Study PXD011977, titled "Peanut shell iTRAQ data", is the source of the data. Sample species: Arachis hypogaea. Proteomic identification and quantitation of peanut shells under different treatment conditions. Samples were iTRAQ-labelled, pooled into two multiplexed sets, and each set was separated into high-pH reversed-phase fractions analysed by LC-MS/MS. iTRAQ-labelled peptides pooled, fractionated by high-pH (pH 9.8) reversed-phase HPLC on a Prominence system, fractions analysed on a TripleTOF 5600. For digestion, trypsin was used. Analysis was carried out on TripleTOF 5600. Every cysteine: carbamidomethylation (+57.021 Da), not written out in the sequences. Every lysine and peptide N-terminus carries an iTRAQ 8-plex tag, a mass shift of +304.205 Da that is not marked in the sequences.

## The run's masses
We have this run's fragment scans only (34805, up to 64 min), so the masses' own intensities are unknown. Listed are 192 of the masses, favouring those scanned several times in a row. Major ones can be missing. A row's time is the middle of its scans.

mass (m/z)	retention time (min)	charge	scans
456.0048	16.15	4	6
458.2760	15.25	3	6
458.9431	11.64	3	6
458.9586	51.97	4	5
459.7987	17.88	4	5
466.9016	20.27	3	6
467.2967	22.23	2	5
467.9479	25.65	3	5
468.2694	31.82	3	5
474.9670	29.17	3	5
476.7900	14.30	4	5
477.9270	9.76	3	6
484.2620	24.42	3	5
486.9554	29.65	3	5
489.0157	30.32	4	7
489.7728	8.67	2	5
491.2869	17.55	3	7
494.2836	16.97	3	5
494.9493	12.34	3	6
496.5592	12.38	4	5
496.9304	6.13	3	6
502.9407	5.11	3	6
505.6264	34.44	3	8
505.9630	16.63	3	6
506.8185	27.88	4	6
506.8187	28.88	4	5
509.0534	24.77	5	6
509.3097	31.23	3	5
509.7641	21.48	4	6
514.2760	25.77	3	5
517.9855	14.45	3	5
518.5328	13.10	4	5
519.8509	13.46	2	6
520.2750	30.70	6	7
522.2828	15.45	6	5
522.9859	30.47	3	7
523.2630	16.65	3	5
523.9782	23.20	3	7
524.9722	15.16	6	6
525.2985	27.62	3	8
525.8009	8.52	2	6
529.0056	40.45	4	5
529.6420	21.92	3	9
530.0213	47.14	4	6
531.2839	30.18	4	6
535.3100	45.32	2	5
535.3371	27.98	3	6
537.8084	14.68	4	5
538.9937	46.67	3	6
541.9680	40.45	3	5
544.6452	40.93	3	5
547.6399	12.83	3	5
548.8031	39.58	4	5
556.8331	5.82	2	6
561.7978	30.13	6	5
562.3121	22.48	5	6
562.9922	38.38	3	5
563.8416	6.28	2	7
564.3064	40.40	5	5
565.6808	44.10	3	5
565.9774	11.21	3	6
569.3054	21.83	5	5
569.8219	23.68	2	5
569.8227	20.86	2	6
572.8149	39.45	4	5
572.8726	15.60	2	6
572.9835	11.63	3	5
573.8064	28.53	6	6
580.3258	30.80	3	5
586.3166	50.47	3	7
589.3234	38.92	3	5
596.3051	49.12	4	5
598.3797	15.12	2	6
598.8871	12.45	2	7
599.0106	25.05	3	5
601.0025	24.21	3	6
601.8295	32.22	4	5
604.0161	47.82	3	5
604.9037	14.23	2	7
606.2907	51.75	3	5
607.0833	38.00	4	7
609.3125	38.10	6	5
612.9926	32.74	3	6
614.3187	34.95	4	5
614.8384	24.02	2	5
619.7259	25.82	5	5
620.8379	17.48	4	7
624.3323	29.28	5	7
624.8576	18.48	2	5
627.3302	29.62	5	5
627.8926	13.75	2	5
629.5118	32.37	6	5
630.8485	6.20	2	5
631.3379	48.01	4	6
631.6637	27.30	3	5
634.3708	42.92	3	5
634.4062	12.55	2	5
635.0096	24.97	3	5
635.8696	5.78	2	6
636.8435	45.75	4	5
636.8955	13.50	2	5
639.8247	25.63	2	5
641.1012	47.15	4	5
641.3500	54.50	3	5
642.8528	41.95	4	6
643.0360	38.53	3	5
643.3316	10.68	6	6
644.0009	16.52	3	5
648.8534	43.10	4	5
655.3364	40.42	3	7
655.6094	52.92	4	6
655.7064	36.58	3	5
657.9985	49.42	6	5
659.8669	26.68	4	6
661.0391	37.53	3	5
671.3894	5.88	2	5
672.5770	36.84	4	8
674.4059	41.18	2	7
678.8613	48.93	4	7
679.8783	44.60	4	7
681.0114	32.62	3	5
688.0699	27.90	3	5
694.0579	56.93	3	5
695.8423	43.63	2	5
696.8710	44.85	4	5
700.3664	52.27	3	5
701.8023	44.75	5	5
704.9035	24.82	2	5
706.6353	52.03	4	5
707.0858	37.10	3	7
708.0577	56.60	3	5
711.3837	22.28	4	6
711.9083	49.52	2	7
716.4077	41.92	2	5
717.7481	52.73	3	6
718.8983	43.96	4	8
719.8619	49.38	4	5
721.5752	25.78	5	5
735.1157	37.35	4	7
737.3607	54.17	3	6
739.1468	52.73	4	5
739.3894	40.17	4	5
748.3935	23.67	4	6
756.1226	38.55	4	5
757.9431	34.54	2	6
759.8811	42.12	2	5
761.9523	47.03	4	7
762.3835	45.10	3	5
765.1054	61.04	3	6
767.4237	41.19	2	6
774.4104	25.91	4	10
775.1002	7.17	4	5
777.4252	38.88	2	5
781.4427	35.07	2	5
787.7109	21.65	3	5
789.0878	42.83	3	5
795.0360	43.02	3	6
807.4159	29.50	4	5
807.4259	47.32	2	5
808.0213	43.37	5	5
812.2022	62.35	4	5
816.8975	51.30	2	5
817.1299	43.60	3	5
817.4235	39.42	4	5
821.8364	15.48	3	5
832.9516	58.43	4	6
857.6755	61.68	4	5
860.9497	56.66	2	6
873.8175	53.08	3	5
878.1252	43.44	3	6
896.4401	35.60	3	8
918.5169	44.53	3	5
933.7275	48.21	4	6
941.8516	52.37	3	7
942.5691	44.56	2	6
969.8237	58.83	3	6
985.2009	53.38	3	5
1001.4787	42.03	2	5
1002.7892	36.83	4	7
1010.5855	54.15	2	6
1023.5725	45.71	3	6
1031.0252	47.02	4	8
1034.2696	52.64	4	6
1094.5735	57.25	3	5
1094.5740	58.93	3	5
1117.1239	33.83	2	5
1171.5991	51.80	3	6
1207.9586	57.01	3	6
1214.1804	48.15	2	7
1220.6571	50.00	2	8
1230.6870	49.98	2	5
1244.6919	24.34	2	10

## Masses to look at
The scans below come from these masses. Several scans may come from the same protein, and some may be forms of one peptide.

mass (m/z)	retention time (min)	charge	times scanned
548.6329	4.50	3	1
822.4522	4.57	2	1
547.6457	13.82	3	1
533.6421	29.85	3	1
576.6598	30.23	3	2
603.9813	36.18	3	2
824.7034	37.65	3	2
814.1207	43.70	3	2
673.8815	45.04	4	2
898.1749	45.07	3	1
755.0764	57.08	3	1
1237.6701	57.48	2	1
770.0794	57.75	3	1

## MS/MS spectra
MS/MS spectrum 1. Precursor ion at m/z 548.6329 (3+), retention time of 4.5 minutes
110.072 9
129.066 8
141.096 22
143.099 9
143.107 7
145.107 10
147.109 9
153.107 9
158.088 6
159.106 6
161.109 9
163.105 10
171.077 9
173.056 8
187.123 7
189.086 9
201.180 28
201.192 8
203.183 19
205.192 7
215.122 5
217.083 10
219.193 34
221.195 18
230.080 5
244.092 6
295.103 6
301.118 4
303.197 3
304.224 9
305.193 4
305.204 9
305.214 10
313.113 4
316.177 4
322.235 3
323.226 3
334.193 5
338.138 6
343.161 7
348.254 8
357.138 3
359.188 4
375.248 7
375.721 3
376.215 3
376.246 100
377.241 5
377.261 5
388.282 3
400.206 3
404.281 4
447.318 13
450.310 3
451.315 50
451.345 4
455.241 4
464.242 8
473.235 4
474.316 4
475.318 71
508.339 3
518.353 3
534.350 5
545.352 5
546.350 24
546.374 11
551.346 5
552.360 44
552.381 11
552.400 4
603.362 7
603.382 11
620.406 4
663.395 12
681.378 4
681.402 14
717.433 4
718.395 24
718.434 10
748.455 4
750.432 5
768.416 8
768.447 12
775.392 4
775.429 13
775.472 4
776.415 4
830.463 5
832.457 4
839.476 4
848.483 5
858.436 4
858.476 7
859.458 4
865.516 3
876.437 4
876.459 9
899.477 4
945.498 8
Assignments:
  129.066 int AG
  173.056 int GD
  189.086 int TS
  244.092 int AGD
  348.254 a1
  375.721 y4-H2O++
  376.246 b1
  447.318 a2
  451.315 y1
  455.241 y6-NH3++
  475.318 b2
  518.353 a3
  534.350 y2-H2O
  546.350 b3
  552.360 y2
  603.362 b4
  663.395 y3-H2O
  681.402 y3
  718.395 b5
  750.432 y4-H2O
  775.429 b6
  876.459 b7
  945.498 b8-H2O
Peptide matches:
1. AVAGDGTSETK: 99%
Protein: fructokinase (Ahy_B07g087646, A0A444YCM7)

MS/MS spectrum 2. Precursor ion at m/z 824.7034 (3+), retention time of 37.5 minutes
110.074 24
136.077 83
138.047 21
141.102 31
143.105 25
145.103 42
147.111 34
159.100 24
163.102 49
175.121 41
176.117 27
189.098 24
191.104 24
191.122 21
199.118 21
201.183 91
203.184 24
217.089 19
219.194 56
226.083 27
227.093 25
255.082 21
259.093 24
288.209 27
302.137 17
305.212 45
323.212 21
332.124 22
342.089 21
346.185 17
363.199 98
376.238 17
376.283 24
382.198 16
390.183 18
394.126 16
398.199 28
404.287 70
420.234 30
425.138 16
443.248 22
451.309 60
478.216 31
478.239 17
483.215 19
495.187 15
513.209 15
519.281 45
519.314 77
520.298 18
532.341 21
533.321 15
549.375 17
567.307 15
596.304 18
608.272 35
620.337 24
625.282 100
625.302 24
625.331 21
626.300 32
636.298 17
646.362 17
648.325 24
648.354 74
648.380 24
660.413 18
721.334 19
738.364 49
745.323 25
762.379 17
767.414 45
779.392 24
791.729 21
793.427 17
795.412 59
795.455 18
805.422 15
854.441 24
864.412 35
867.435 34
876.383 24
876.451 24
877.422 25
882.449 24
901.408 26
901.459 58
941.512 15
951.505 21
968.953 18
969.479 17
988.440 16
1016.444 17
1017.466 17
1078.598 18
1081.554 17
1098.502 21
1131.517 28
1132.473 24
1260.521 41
Assignments:
  136.077 immonium Y
  175.121 y1
  305.212 intact tag
  363.199 y3
  376.283 a1
  394.126 int DDY
  404.287 b1
  519.314 b2
  608.272 y5-NH3
  625.302 y5
  648.354 b3
  738.364 y6
  795.412 b4
  882.449 b5
  901.459 y7
  969.479 b6
  1131.517 y9
  1260.521 y10
Peptide matches:
1. VDEFSSENEDDYIFDSTR: 99%
Protein: Histone-lysine N-methyltransferase (Ahy_B06g083715, A0A444YQF6)

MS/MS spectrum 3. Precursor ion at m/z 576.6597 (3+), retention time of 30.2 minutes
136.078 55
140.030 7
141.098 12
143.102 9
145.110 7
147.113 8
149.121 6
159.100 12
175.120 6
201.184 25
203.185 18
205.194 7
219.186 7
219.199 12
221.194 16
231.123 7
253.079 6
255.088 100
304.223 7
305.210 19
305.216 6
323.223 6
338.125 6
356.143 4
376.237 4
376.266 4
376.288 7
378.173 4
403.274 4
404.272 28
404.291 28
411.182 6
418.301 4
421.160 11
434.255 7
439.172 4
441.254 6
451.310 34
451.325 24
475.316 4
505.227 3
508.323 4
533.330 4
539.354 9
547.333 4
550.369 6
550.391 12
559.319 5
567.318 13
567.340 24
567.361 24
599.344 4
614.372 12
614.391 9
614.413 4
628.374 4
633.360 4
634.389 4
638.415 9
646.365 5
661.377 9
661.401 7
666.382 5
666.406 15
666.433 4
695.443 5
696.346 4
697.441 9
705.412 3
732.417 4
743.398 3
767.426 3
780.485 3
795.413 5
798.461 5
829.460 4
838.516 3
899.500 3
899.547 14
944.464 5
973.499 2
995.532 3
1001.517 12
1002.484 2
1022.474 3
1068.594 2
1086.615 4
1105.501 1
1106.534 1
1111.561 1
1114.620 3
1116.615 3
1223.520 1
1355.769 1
Assignments:
  136.078 immonium Y
  305.210 intact tag
  376.288 a1
  404.272 b1
  441.254 y5-H2O++
  451.325 y1
  539.354 a2
  567.340 b2
  614.391 y2
  638.415 a3
  666.406 b3
  829.460 b4
  899.500 y5
  1001.517 b6
  1114.620 b7
Peptide matches:
1. VYVYDGLYK: 98%
Protein: Histone-lysine N-methyltransferase (Ahy_B06g083715, A0A444YQF6)

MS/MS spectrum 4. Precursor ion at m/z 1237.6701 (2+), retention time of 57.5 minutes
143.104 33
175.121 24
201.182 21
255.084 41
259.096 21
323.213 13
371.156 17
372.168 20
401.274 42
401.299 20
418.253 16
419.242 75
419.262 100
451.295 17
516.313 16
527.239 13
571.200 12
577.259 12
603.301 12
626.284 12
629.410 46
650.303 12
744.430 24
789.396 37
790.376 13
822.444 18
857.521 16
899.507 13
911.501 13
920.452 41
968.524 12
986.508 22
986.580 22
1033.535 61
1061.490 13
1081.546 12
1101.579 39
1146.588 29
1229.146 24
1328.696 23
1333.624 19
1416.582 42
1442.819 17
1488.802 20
Assignments:
  175.121 y1
  419.262 b1
  516.313 b2
  629.410 y5
  744.430 y6
  789.396 b5
  857.521 y7
  920.452 b6
  968.524 y8-H2O
  1033.535 b7
  1101.579 y9
  1229.146 precursor-NH3++
  1328.696 y11
  1488.802 b11
Peptide matches:
1. NPSADMLLQVDELDLDLIR: 99%
Protein: fructokinase (Ahy_B07g087646, A0A444YCM7)

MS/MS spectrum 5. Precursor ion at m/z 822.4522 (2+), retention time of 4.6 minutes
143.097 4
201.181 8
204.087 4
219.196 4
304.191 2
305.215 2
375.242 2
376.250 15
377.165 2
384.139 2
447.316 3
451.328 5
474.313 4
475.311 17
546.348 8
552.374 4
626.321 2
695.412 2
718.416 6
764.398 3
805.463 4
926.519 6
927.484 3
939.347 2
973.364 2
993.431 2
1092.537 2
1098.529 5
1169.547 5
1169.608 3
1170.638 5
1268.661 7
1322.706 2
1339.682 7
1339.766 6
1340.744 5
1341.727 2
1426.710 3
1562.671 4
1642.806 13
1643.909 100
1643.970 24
Same neutral mass as scan 1, in a different charge state and at about the same time. Shared peaks include scan 1's b1, b2 and b3.
Assignments:
  305.215 intact tag
  376.250 b1
  447.316 a2
  475.311 b2
  546.348 b3
  552.374 y2
  626.321 y10-NH3++
  718.416 b5
  926.519 y6
  1092.537 b9
  1169.608 y9
  1268.661 y10
  1643.909 precursor
Peptide matches:
1. AVAGDGTSETK: 99%
Protein: fructokinase (Ahy_B07g087646, A0A444YCM7)

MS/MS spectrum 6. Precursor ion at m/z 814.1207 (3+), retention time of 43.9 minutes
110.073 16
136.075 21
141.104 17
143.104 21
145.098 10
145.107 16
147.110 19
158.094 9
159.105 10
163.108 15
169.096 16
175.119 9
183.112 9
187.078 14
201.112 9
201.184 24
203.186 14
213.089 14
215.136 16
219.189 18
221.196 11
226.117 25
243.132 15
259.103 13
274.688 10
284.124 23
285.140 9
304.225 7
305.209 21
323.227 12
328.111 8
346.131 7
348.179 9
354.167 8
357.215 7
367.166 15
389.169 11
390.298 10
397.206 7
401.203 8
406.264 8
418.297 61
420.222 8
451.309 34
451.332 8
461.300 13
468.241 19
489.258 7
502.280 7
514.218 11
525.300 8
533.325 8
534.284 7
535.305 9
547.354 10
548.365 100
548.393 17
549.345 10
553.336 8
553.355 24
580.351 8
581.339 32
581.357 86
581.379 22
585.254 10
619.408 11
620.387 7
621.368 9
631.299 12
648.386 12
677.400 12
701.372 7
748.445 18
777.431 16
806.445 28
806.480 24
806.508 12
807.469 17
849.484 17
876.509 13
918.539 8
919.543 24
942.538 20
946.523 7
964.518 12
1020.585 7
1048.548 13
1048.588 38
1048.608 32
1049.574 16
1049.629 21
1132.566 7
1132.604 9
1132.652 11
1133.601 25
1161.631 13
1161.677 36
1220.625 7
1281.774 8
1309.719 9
Assignments:
  136.075 immonium Y
  274.688 y2++
  284.124 int PAD
  305.209 intact tag
  390.298 a1
  418.297 b1
  451.309 y1
  468.241 int PQLE
  548.365 y2
  553.355 a2
  581.357 b2
  619.408 y3
  748.445 y4
  806.480 b4
  849.484 y5
  919.543 b5
  946.523 y6-H2O
  964.518 y6
  1048.588 b6
  1132.604 y8
  1161.677 b7
Peptide matches:
1. IYPQLEIFPADTEAPK: 99%
Protein: Histone-lysine N-methyltransferase (Ahy_B06g083715, A0A444YQF6)

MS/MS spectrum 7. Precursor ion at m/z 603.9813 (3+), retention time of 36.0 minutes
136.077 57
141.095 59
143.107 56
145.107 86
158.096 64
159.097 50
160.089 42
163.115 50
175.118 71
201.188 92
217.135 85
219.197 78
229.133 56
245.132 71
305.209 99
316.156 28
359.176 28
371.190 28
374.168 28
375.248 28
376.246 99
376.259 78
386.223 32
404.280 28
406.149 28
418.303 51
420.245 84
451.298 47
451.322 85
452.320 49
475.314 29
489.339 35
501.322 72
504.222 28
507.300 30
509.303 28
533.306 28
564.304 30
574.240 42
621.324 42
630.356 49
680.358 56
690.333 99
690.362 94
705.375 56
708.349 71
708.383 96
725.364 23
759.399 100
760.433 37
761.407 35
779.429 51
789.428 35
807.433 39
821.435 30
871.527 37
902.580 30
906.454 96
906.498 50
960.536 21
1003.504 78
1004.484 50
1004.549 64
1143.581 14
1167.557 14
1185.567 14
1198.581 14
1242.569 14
Assignments:
  159.097 y3++
  175.118 y1
  229.133 y2-NH3
  305.209 intact tag
  371.190 y7-H2O++
  374.168 int PFE
  376.246 b1
  501.322 y5
  564.304 b3
  621.324 b4
  630.356 y6
  690.362 b5-H2O
  708.349 b5
  759.399 y7
  779.429 a6
  789.428 b6-H2O
  807.433 b6
  906.454 y8
  1003.504 y9
Peptide matches:
1. AMGGSVPFEEALAAR: 99%
Protein: phosphoserine phosphatase (Ahy_B10g105265, A0A444X7N1)

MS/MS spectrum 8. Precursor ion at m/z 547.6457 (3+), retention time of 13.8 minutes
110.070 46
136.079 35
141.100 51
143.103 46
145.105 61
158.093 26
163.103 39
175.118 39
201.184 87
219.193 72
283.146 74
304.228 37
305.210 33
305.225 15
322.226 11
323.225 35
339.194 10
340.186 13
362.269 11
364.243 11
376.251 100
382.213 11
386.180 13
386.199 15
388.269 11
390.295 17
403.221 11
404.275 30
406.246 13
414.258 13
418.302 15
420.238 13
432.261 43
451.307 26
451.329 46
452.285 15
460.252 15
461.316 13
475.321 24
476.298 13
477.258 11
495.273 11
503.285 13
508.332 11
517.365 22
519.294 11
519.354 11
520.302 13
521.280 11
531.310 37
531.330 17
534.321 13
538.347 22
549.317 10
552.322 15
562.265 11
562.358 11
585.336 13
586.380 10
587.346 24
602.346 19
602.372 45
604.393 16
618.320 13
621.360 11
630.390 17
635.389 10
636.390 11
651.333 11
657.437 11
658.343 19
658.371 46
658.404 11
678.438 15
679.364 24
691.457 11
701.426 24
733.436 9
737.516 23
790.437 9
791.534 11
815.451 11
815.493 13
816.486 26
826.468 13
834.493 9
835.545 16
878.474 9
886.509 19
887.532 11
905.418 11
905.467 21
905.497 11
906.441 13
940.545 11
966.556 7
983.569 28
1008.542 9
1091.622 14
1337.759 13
Assignments:
  158.093 y1-NH3
  175.118 y1
  305.210 intact tag
  376.251 b1
  432.261 y4
  519.294 y11-NH3++
  531.330 y5
  585.336 y6-NH3
  587.346 b4
  602.372 y6
  630.390 a5
  658.371 b5
  701.426 y7
  826.468 b7
  886.509 y9
  966.556 y10-NH3
  983.569 y10
Peptide matches:
1. APGGAPANVAVGISR: 99%
Protein: fructokinase (Ahy_B07g087646, A0A444YCM7)

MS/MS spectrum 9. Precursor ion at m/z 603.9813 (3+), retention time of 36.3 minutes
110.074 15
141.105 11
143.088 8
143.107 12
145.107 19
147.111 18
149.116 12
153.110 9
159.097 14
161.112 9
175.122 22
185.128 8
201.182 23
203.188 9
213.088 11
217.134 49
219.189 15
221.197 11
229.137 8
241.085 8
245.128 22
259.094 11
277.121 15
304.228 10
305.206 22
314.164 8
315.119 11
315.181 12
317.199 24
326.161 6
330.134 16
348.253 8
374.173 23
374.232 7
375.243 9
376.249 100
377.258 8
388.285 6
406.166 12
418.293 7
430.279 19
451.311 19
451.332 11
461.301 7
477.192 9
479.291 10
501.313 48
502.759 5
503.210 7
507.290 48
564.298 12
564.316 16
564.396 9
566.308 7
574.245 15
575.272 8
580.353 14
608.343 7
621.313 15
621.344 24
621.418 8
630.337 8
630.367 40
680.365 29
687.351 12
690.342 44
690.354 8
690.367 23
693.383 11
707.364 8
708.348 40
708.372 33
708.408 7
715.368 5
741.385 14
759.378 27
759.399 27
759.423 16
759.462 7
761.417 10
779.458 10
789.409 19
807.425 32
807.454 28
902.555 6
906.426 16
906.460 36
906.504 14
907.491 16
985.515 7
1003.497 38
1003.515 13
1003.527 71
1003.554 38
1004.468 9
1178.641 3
Same precursor as scan 7 and at about the same time. Recurring here: that scan's b3, b6, y1, y5, y6, y7, y8 and y9.
Assignments:
  175.122 y1
  317.199 y3
  348.253 a1
  374.173 int PFE
  376.249 b1
  430.279 y4
  479.291 a2
  501.313 y5
  507.290 b2
  564.316 b3
  621.344 b4
  630.367 y6
  690.354 b5-H2O
  708.372 b5
  741.385 y7-H2O
  759.399 y7
  789.409 b6-H2O
  807.425 b6
  906.460 y8
  985.515 y9-H2O
  1003.515 y9
Peptide matches:
1. AMGGSVPFEEALAAR: 99%
Protein: phosphoserine phosphatase (Ahy_B10g105265, A0A444X7N1)

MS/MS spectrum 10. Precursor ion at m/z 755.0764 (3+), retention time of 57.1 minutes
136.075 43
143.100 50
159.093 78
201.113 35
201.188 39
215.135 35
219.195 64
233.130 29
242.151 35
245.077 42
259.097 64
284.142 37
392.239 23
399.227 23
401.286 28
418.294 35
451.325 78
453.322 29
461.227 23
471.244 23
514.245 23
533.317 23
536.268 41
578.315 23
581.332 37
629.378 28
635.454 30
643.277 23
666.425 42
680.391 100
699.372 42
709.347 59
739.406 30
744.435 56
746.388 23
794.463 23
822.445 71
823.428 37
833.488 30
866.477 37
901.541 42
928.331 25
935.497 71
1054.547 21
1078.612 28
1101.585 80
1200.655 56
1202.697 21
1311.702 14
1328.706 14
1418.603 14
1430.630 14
Compared with scan 4, this peptide measures about 211.12 Da lighter. Shared peaks include that scan's y6, y9 and y11. Moved by the same mass: that scan's b6 to 709.347 (b4 here).
Assignments:
  392.239 b1
  401.286 y3
  471.244 int ELDL
  578.315 b3
  709.347 b4
  744.435 y6
  822.445 b5
  1101.585 y9
  1200.655 y10
  1311.702 y11-NH3
  1328.706 y11
Peptide matches:
1. SADMLLQVDELDLDLIR: 99%
Protein: fructokinase (Ahy_B07g087646, A0A444YCM7)

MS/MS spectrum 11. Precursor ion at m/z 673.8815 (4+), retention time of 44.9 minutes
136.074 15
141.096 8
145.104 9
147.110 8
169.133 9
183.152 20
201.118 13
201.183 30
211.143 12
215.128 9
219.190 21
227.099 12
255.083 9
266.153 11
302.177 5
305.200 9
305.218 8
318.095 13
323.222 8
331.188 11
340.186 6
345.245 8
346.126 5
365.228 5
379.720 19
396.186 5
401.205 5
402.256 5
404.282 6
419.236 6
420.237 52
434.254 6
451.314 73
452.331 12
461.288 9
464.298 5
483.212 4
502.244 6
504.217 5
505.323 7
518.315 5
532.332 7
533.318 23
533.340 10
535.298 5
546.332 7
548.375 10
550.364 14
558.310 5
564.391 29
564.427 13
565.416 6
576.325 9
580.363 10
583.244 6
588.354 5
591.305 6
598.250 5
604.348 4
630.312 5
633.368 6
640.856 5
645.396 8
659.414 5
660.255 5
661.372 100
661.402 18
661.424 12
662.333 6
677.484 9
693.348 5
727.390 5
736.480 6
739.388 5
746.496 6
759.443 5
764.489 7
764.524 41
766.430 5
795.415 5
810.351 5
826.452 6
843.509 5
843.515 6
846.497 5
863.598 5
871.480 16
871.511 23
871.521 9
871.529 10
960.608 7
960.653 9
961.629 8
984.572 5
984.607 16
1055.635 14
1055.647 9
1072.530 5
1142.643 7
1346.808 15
Assignments:
  318.095 int SDD
  420.237 b1
  451.314 y1
  505.323 a2
  533.318 b2
  661.372 b3
  677.484 y3
  746.496 y4-H2O
  764.524 y4
  863.598 y5
  871.521 b5
  960.653 y6
  984.607 b6
  1055.635 b7
Peptide matches:
1. DIQPLIASSSVSDDPVSILK: 99%
Protein: RNase H type-1 domain-containing protein (Ahy_A05g022470, A0A445D0R4)

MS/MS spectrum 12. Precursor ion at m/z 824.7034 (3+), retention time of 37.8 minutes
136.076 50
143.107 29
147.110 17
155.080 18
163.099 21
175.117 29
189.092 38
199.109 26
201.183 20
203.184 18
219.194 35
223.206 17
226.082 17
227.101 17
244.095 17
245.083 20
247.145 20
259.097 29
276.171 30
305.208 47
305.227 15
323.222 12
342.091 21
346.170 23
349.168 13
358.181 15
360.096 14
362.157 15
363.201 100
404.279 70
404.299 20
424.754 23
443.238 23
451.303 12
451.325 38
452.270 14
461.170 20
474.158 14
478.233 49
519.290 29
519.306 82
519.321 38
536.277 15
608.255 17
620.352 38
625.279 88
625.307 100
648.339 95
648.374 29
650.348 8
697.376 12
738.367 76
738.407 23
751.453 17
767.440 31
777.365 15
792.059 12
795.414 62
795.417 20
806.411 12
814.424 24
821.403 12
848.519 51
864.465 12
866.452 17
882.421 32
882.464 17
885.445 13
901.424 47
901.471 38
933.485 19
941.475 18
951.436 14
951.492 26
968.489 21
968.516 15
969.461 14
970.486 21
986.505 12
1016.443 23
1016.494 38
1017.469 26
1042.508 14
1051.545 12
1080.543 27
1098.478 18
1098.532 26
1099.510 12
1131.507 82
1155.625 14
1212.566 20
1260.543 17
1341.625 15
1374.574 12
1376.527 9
Same precursor as scan 2 and at about the same time. The peaks in common include scan 2's b3, b4, b5, y1, y3, y6, y9 and y10.
Assignments:
  136.076 immonium Y
  175.117 y1
  276.171 y2
  346.170 y3-NH3
  363.201 y3
  404.279 b1
  478.233 y4
  519.306 b2
  608.255 y5-NH3
  620.352 a3
  648.339 b3
  738.367 y6
  795.417 b4
  882.464 b5
  901.424 y7
  1098.532 b7
  1131.507 y9
  1212.566 b8
  1260.543 y10
  1341.625 b9
  1374.574 y11
Peptide matches:
1. VDEFSSENEDDYIFDSTR: 99%
Protein: Histone-lysine N-methyltransferase (Ahy_B06g083715, A0A444YQF6)

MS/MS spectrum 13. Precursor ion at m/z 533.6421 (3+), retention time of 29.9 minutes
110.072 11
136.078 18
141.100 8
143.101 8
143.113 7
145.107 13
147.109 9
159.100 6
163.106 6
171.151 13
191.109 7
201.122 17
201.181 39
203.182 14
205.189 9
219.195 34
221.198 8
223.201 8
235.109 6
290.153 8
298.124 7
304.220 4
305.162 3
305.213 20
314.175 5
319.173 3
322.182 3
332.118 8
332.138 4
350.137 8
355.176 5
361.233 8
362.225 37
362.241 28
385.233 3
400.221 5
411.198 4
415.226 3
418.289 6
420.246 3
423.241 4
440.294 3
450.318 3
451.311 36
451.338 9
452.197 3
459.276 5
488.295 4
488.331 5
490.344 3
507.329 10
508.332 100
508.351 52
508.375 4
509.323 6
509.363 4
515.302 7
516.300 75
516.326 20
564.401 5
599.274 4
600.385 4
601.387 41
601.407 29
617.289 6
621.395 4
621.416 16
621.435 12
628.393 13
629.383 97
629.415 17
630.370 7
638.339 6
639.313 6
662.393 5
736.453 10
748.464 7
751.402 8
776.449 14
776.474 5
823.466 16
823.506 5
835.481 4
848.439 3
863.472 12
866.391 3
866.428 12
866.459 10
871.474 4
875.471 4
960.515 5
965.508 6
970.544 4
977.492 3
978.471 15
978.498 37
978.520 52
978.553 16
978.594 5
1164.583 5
Assignments:
  362.225 b1
  415.226 int PGLF
  451.311 y1
  459.276 b2
  508.332 y2
  516.300 b3
  601.387 a4
  617.289 int PGLFSD
  621.416 y3
  629.383 b4
  776.449 b5
  823.466 y5
  835.481 a6
  863.472 b6
  970.544 y6
  978.498 b7
Peptide matches:
1. GPGLFSDIGK: 99%
Protein: Mitochondrial outer membrane protein porin (Ahy_Scaffold1g106999, A0A444WU52)

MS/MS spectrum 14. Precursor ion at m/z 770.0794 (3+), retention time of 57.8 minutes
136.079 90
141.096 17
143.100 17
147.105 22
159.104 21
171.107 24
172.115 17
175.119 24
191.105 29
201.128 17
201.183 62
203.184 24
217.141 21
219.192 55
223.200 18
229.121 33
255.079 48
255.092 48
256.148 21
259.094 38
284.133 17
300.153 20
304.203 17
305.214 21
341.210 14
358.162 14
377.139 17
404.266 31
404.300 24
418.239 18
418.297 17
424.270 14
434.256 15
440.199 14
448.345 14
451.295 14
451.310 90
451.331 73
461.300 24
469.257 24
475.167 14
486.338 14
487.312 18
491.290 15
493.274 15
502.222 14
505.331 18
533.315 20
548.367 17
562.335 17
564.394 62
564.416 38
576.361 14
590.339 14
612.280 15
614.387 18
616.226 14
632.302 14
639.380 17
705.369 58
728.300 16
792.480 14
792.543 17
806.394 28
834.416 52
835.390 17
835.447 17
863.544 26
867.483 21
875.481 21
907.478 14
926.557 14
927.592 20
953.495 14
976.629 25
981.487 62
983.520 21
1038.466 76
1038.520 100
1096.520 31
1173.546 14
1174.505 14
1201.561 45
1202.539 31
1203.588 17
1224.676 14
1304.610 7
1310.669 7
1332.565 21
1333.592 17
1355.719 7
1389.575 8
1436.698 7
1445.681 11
Assignments:
  300.153 int LAD
  305.214 intact tag
  451.310 y1
  461.300 b2
  564.394 y2
  590.339 b3
  705.369 b4
  834.416 b5
  863.544 y5
  976.629 y6
  981.487 b6
  1038.520 b7
  1201.561 b8
  1445.681 b10
Peptide matches:
1. VGEDEFGYMLADILK: 99%
Protein: fructokinase (Ahy_B07g087646, A0A444YCM7)

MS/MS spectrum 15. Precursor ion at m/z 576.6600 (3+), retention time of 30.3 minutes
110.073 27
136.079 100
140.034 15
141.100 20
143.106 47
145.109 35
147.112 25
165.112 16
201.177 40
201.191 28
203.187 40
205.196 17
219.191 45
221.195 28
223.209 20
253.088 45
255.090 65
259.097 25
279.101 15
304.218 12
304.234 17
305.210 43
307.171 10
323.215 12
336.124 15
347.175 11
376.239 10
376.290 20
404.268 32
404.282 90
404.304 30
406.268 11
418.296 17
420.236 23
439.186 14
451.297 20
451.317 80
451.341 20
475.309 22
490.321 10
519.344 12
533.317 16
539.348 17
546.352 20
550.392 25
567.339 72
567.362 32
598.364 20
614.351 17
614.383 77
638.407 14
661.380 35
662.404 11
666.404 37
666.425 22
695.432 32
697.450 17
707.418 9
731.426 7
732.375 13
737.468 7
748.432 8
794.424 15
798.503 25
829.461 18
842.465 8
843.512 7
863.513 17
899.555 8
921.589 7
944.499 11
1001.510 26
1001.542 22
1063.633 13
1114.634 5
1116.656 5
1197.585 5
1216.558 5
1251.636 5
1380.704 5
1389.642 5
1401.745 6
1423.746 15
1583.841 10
Same precursor as scan 3 and at about the same time. The peaks in common include scan 3's b1, b2, b3, b4, b6, y1 and y2.
Assignments:
  136.079 immonium Y
  305.210 intact tag
  376.290 a1
  404.282 b1
  451.317 y1
  539.348 a2
  567.339 b2
  614.383 y2
  638.407 a3
  666.404 b3
  829.461 b4
  944.499 b5
  1001.510 b6
Peptide matches:
1. VYVYDGLYK: 99%
Protein: Histone-lysine N-methyltransferase (Ahy_B06g083715, A0A444YQF6)

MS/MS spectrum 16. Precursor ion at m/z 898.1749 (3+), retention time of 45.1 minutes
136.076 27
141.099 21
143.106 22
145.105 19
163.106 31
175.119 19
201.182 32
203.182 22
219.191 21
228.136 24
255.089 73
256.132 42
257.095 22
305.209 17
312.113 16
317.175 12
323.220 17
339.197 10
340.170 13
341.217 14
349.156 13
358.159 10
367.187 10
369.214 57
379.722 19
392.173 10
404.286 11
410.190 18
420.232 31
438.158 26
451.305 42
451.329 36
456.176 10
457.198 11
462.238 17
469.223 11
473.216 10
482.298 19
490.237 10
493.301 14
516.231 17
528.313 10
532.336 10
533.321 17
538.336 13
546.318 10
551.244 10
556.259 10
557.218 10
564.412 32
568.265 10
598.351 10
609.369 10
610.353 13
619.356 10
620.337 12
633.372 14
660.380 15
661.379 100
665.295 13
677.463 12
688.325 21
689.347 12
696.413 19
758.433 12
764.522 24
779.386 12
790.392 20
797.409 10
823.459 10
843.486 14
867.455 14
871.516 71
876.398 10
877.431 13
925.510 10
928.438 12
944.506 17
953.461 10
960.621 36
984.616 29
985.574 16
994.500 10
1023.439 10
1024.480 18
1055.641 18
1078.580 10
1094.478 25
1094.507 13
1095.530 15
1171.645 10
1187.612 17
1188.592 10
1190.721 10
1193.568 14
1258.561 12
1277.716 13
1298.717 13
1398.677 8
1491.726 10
Same neutral mass as scan 11, at another charge and at about the same time. Recurring here: scan 11's b1, b2, b3, b5, b6, b7 and y4.
Assignments:
  305.209 intact tag
  420.232 b1
  482.298 int PLIAS
  533.321 b2
  538.336 y7++
  564.412 y2
  661.379 b3
  758.433 b4
  764.522 y4
  871.516 b5
  960.621 y6
  984.616 b6
  1055.641 b7
  1277.716 y9
  1298.717 b10-H2O
Peptide matches:
1. DIQPLIASSSVSDDPVSILK: 99%
Protein: RNase H type-1 domain-containing protein (Ahy_A05g022470, A0A445D0R4)

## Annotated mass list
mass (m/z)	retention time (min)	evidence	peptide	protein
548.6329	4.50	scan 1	AVAGDGTSETK	fructokinase (A0A444YCM7)
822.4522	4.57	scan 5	AVAGDGTSETK	fructokinase (A0A444YCM7)
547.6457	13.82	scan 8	APGGAPANVAVGISR	fructokinase (A0A444YCM7)
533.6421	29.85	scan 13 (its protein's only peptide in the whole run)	GPGLFSDIGK	Mitochondrial outer membrane protein porin (A0A444WU52) (rests on one peptide)
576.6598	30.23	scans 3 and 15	VYVYDGLYK	Histone-lysine N-methyltransferase (A0A444YQF6)
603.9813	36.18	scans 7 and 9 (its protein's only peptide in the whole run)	AMGGSVPFEEALAAR	phosphoserine phosphatase (A0A444X7N1) (rests on one peptide)
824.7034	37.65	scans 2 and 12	VDEFSSENEDDYIFDSTR	Histone-lysine N-methyltransferase (A0A444YQF6)
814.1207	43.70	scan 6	IYPQLEIFPADTEAPK	Histone-lysine N-methyltransferase (A0A444YQF6)
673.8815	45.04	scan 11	DIQPLIASSSVSDDPVSILK	RNase H type-1 domain-containing protein (A0A445D0R4)
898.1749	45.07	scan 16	DIQPLIASSSVSDDPVSILK	RNase H type-1 domain-containing protein (A0A445D0R4)
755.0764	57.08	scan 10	SADMLLQVDELDLDLIR	fructokinase (A0A444YCM7)
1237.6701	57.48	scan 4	NPSADMLLQVDELDLDLIR	fructokinase (A0A444YCM7)
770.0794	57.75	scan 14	VGEDEFGYMLADILK	fructokinase (A0A444YCM7)

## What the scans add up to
- Scans 1, 4, 5, 8, 10 and 14: 5 peptides of fructokinase (Ahy_B07g087646, A0A444YCM7). These scans cover residues 55-65, 98-112, 123-137 and 174-192 of its 388 residues.
- Scans 2, 3, 6, 12 and 15: 3 peptides of Histone-lysine N-methyltransferase (Ahy_B06g083715, A0A444YQF6). These scans cover residues 367-375 and 575-608 of its 697 residues.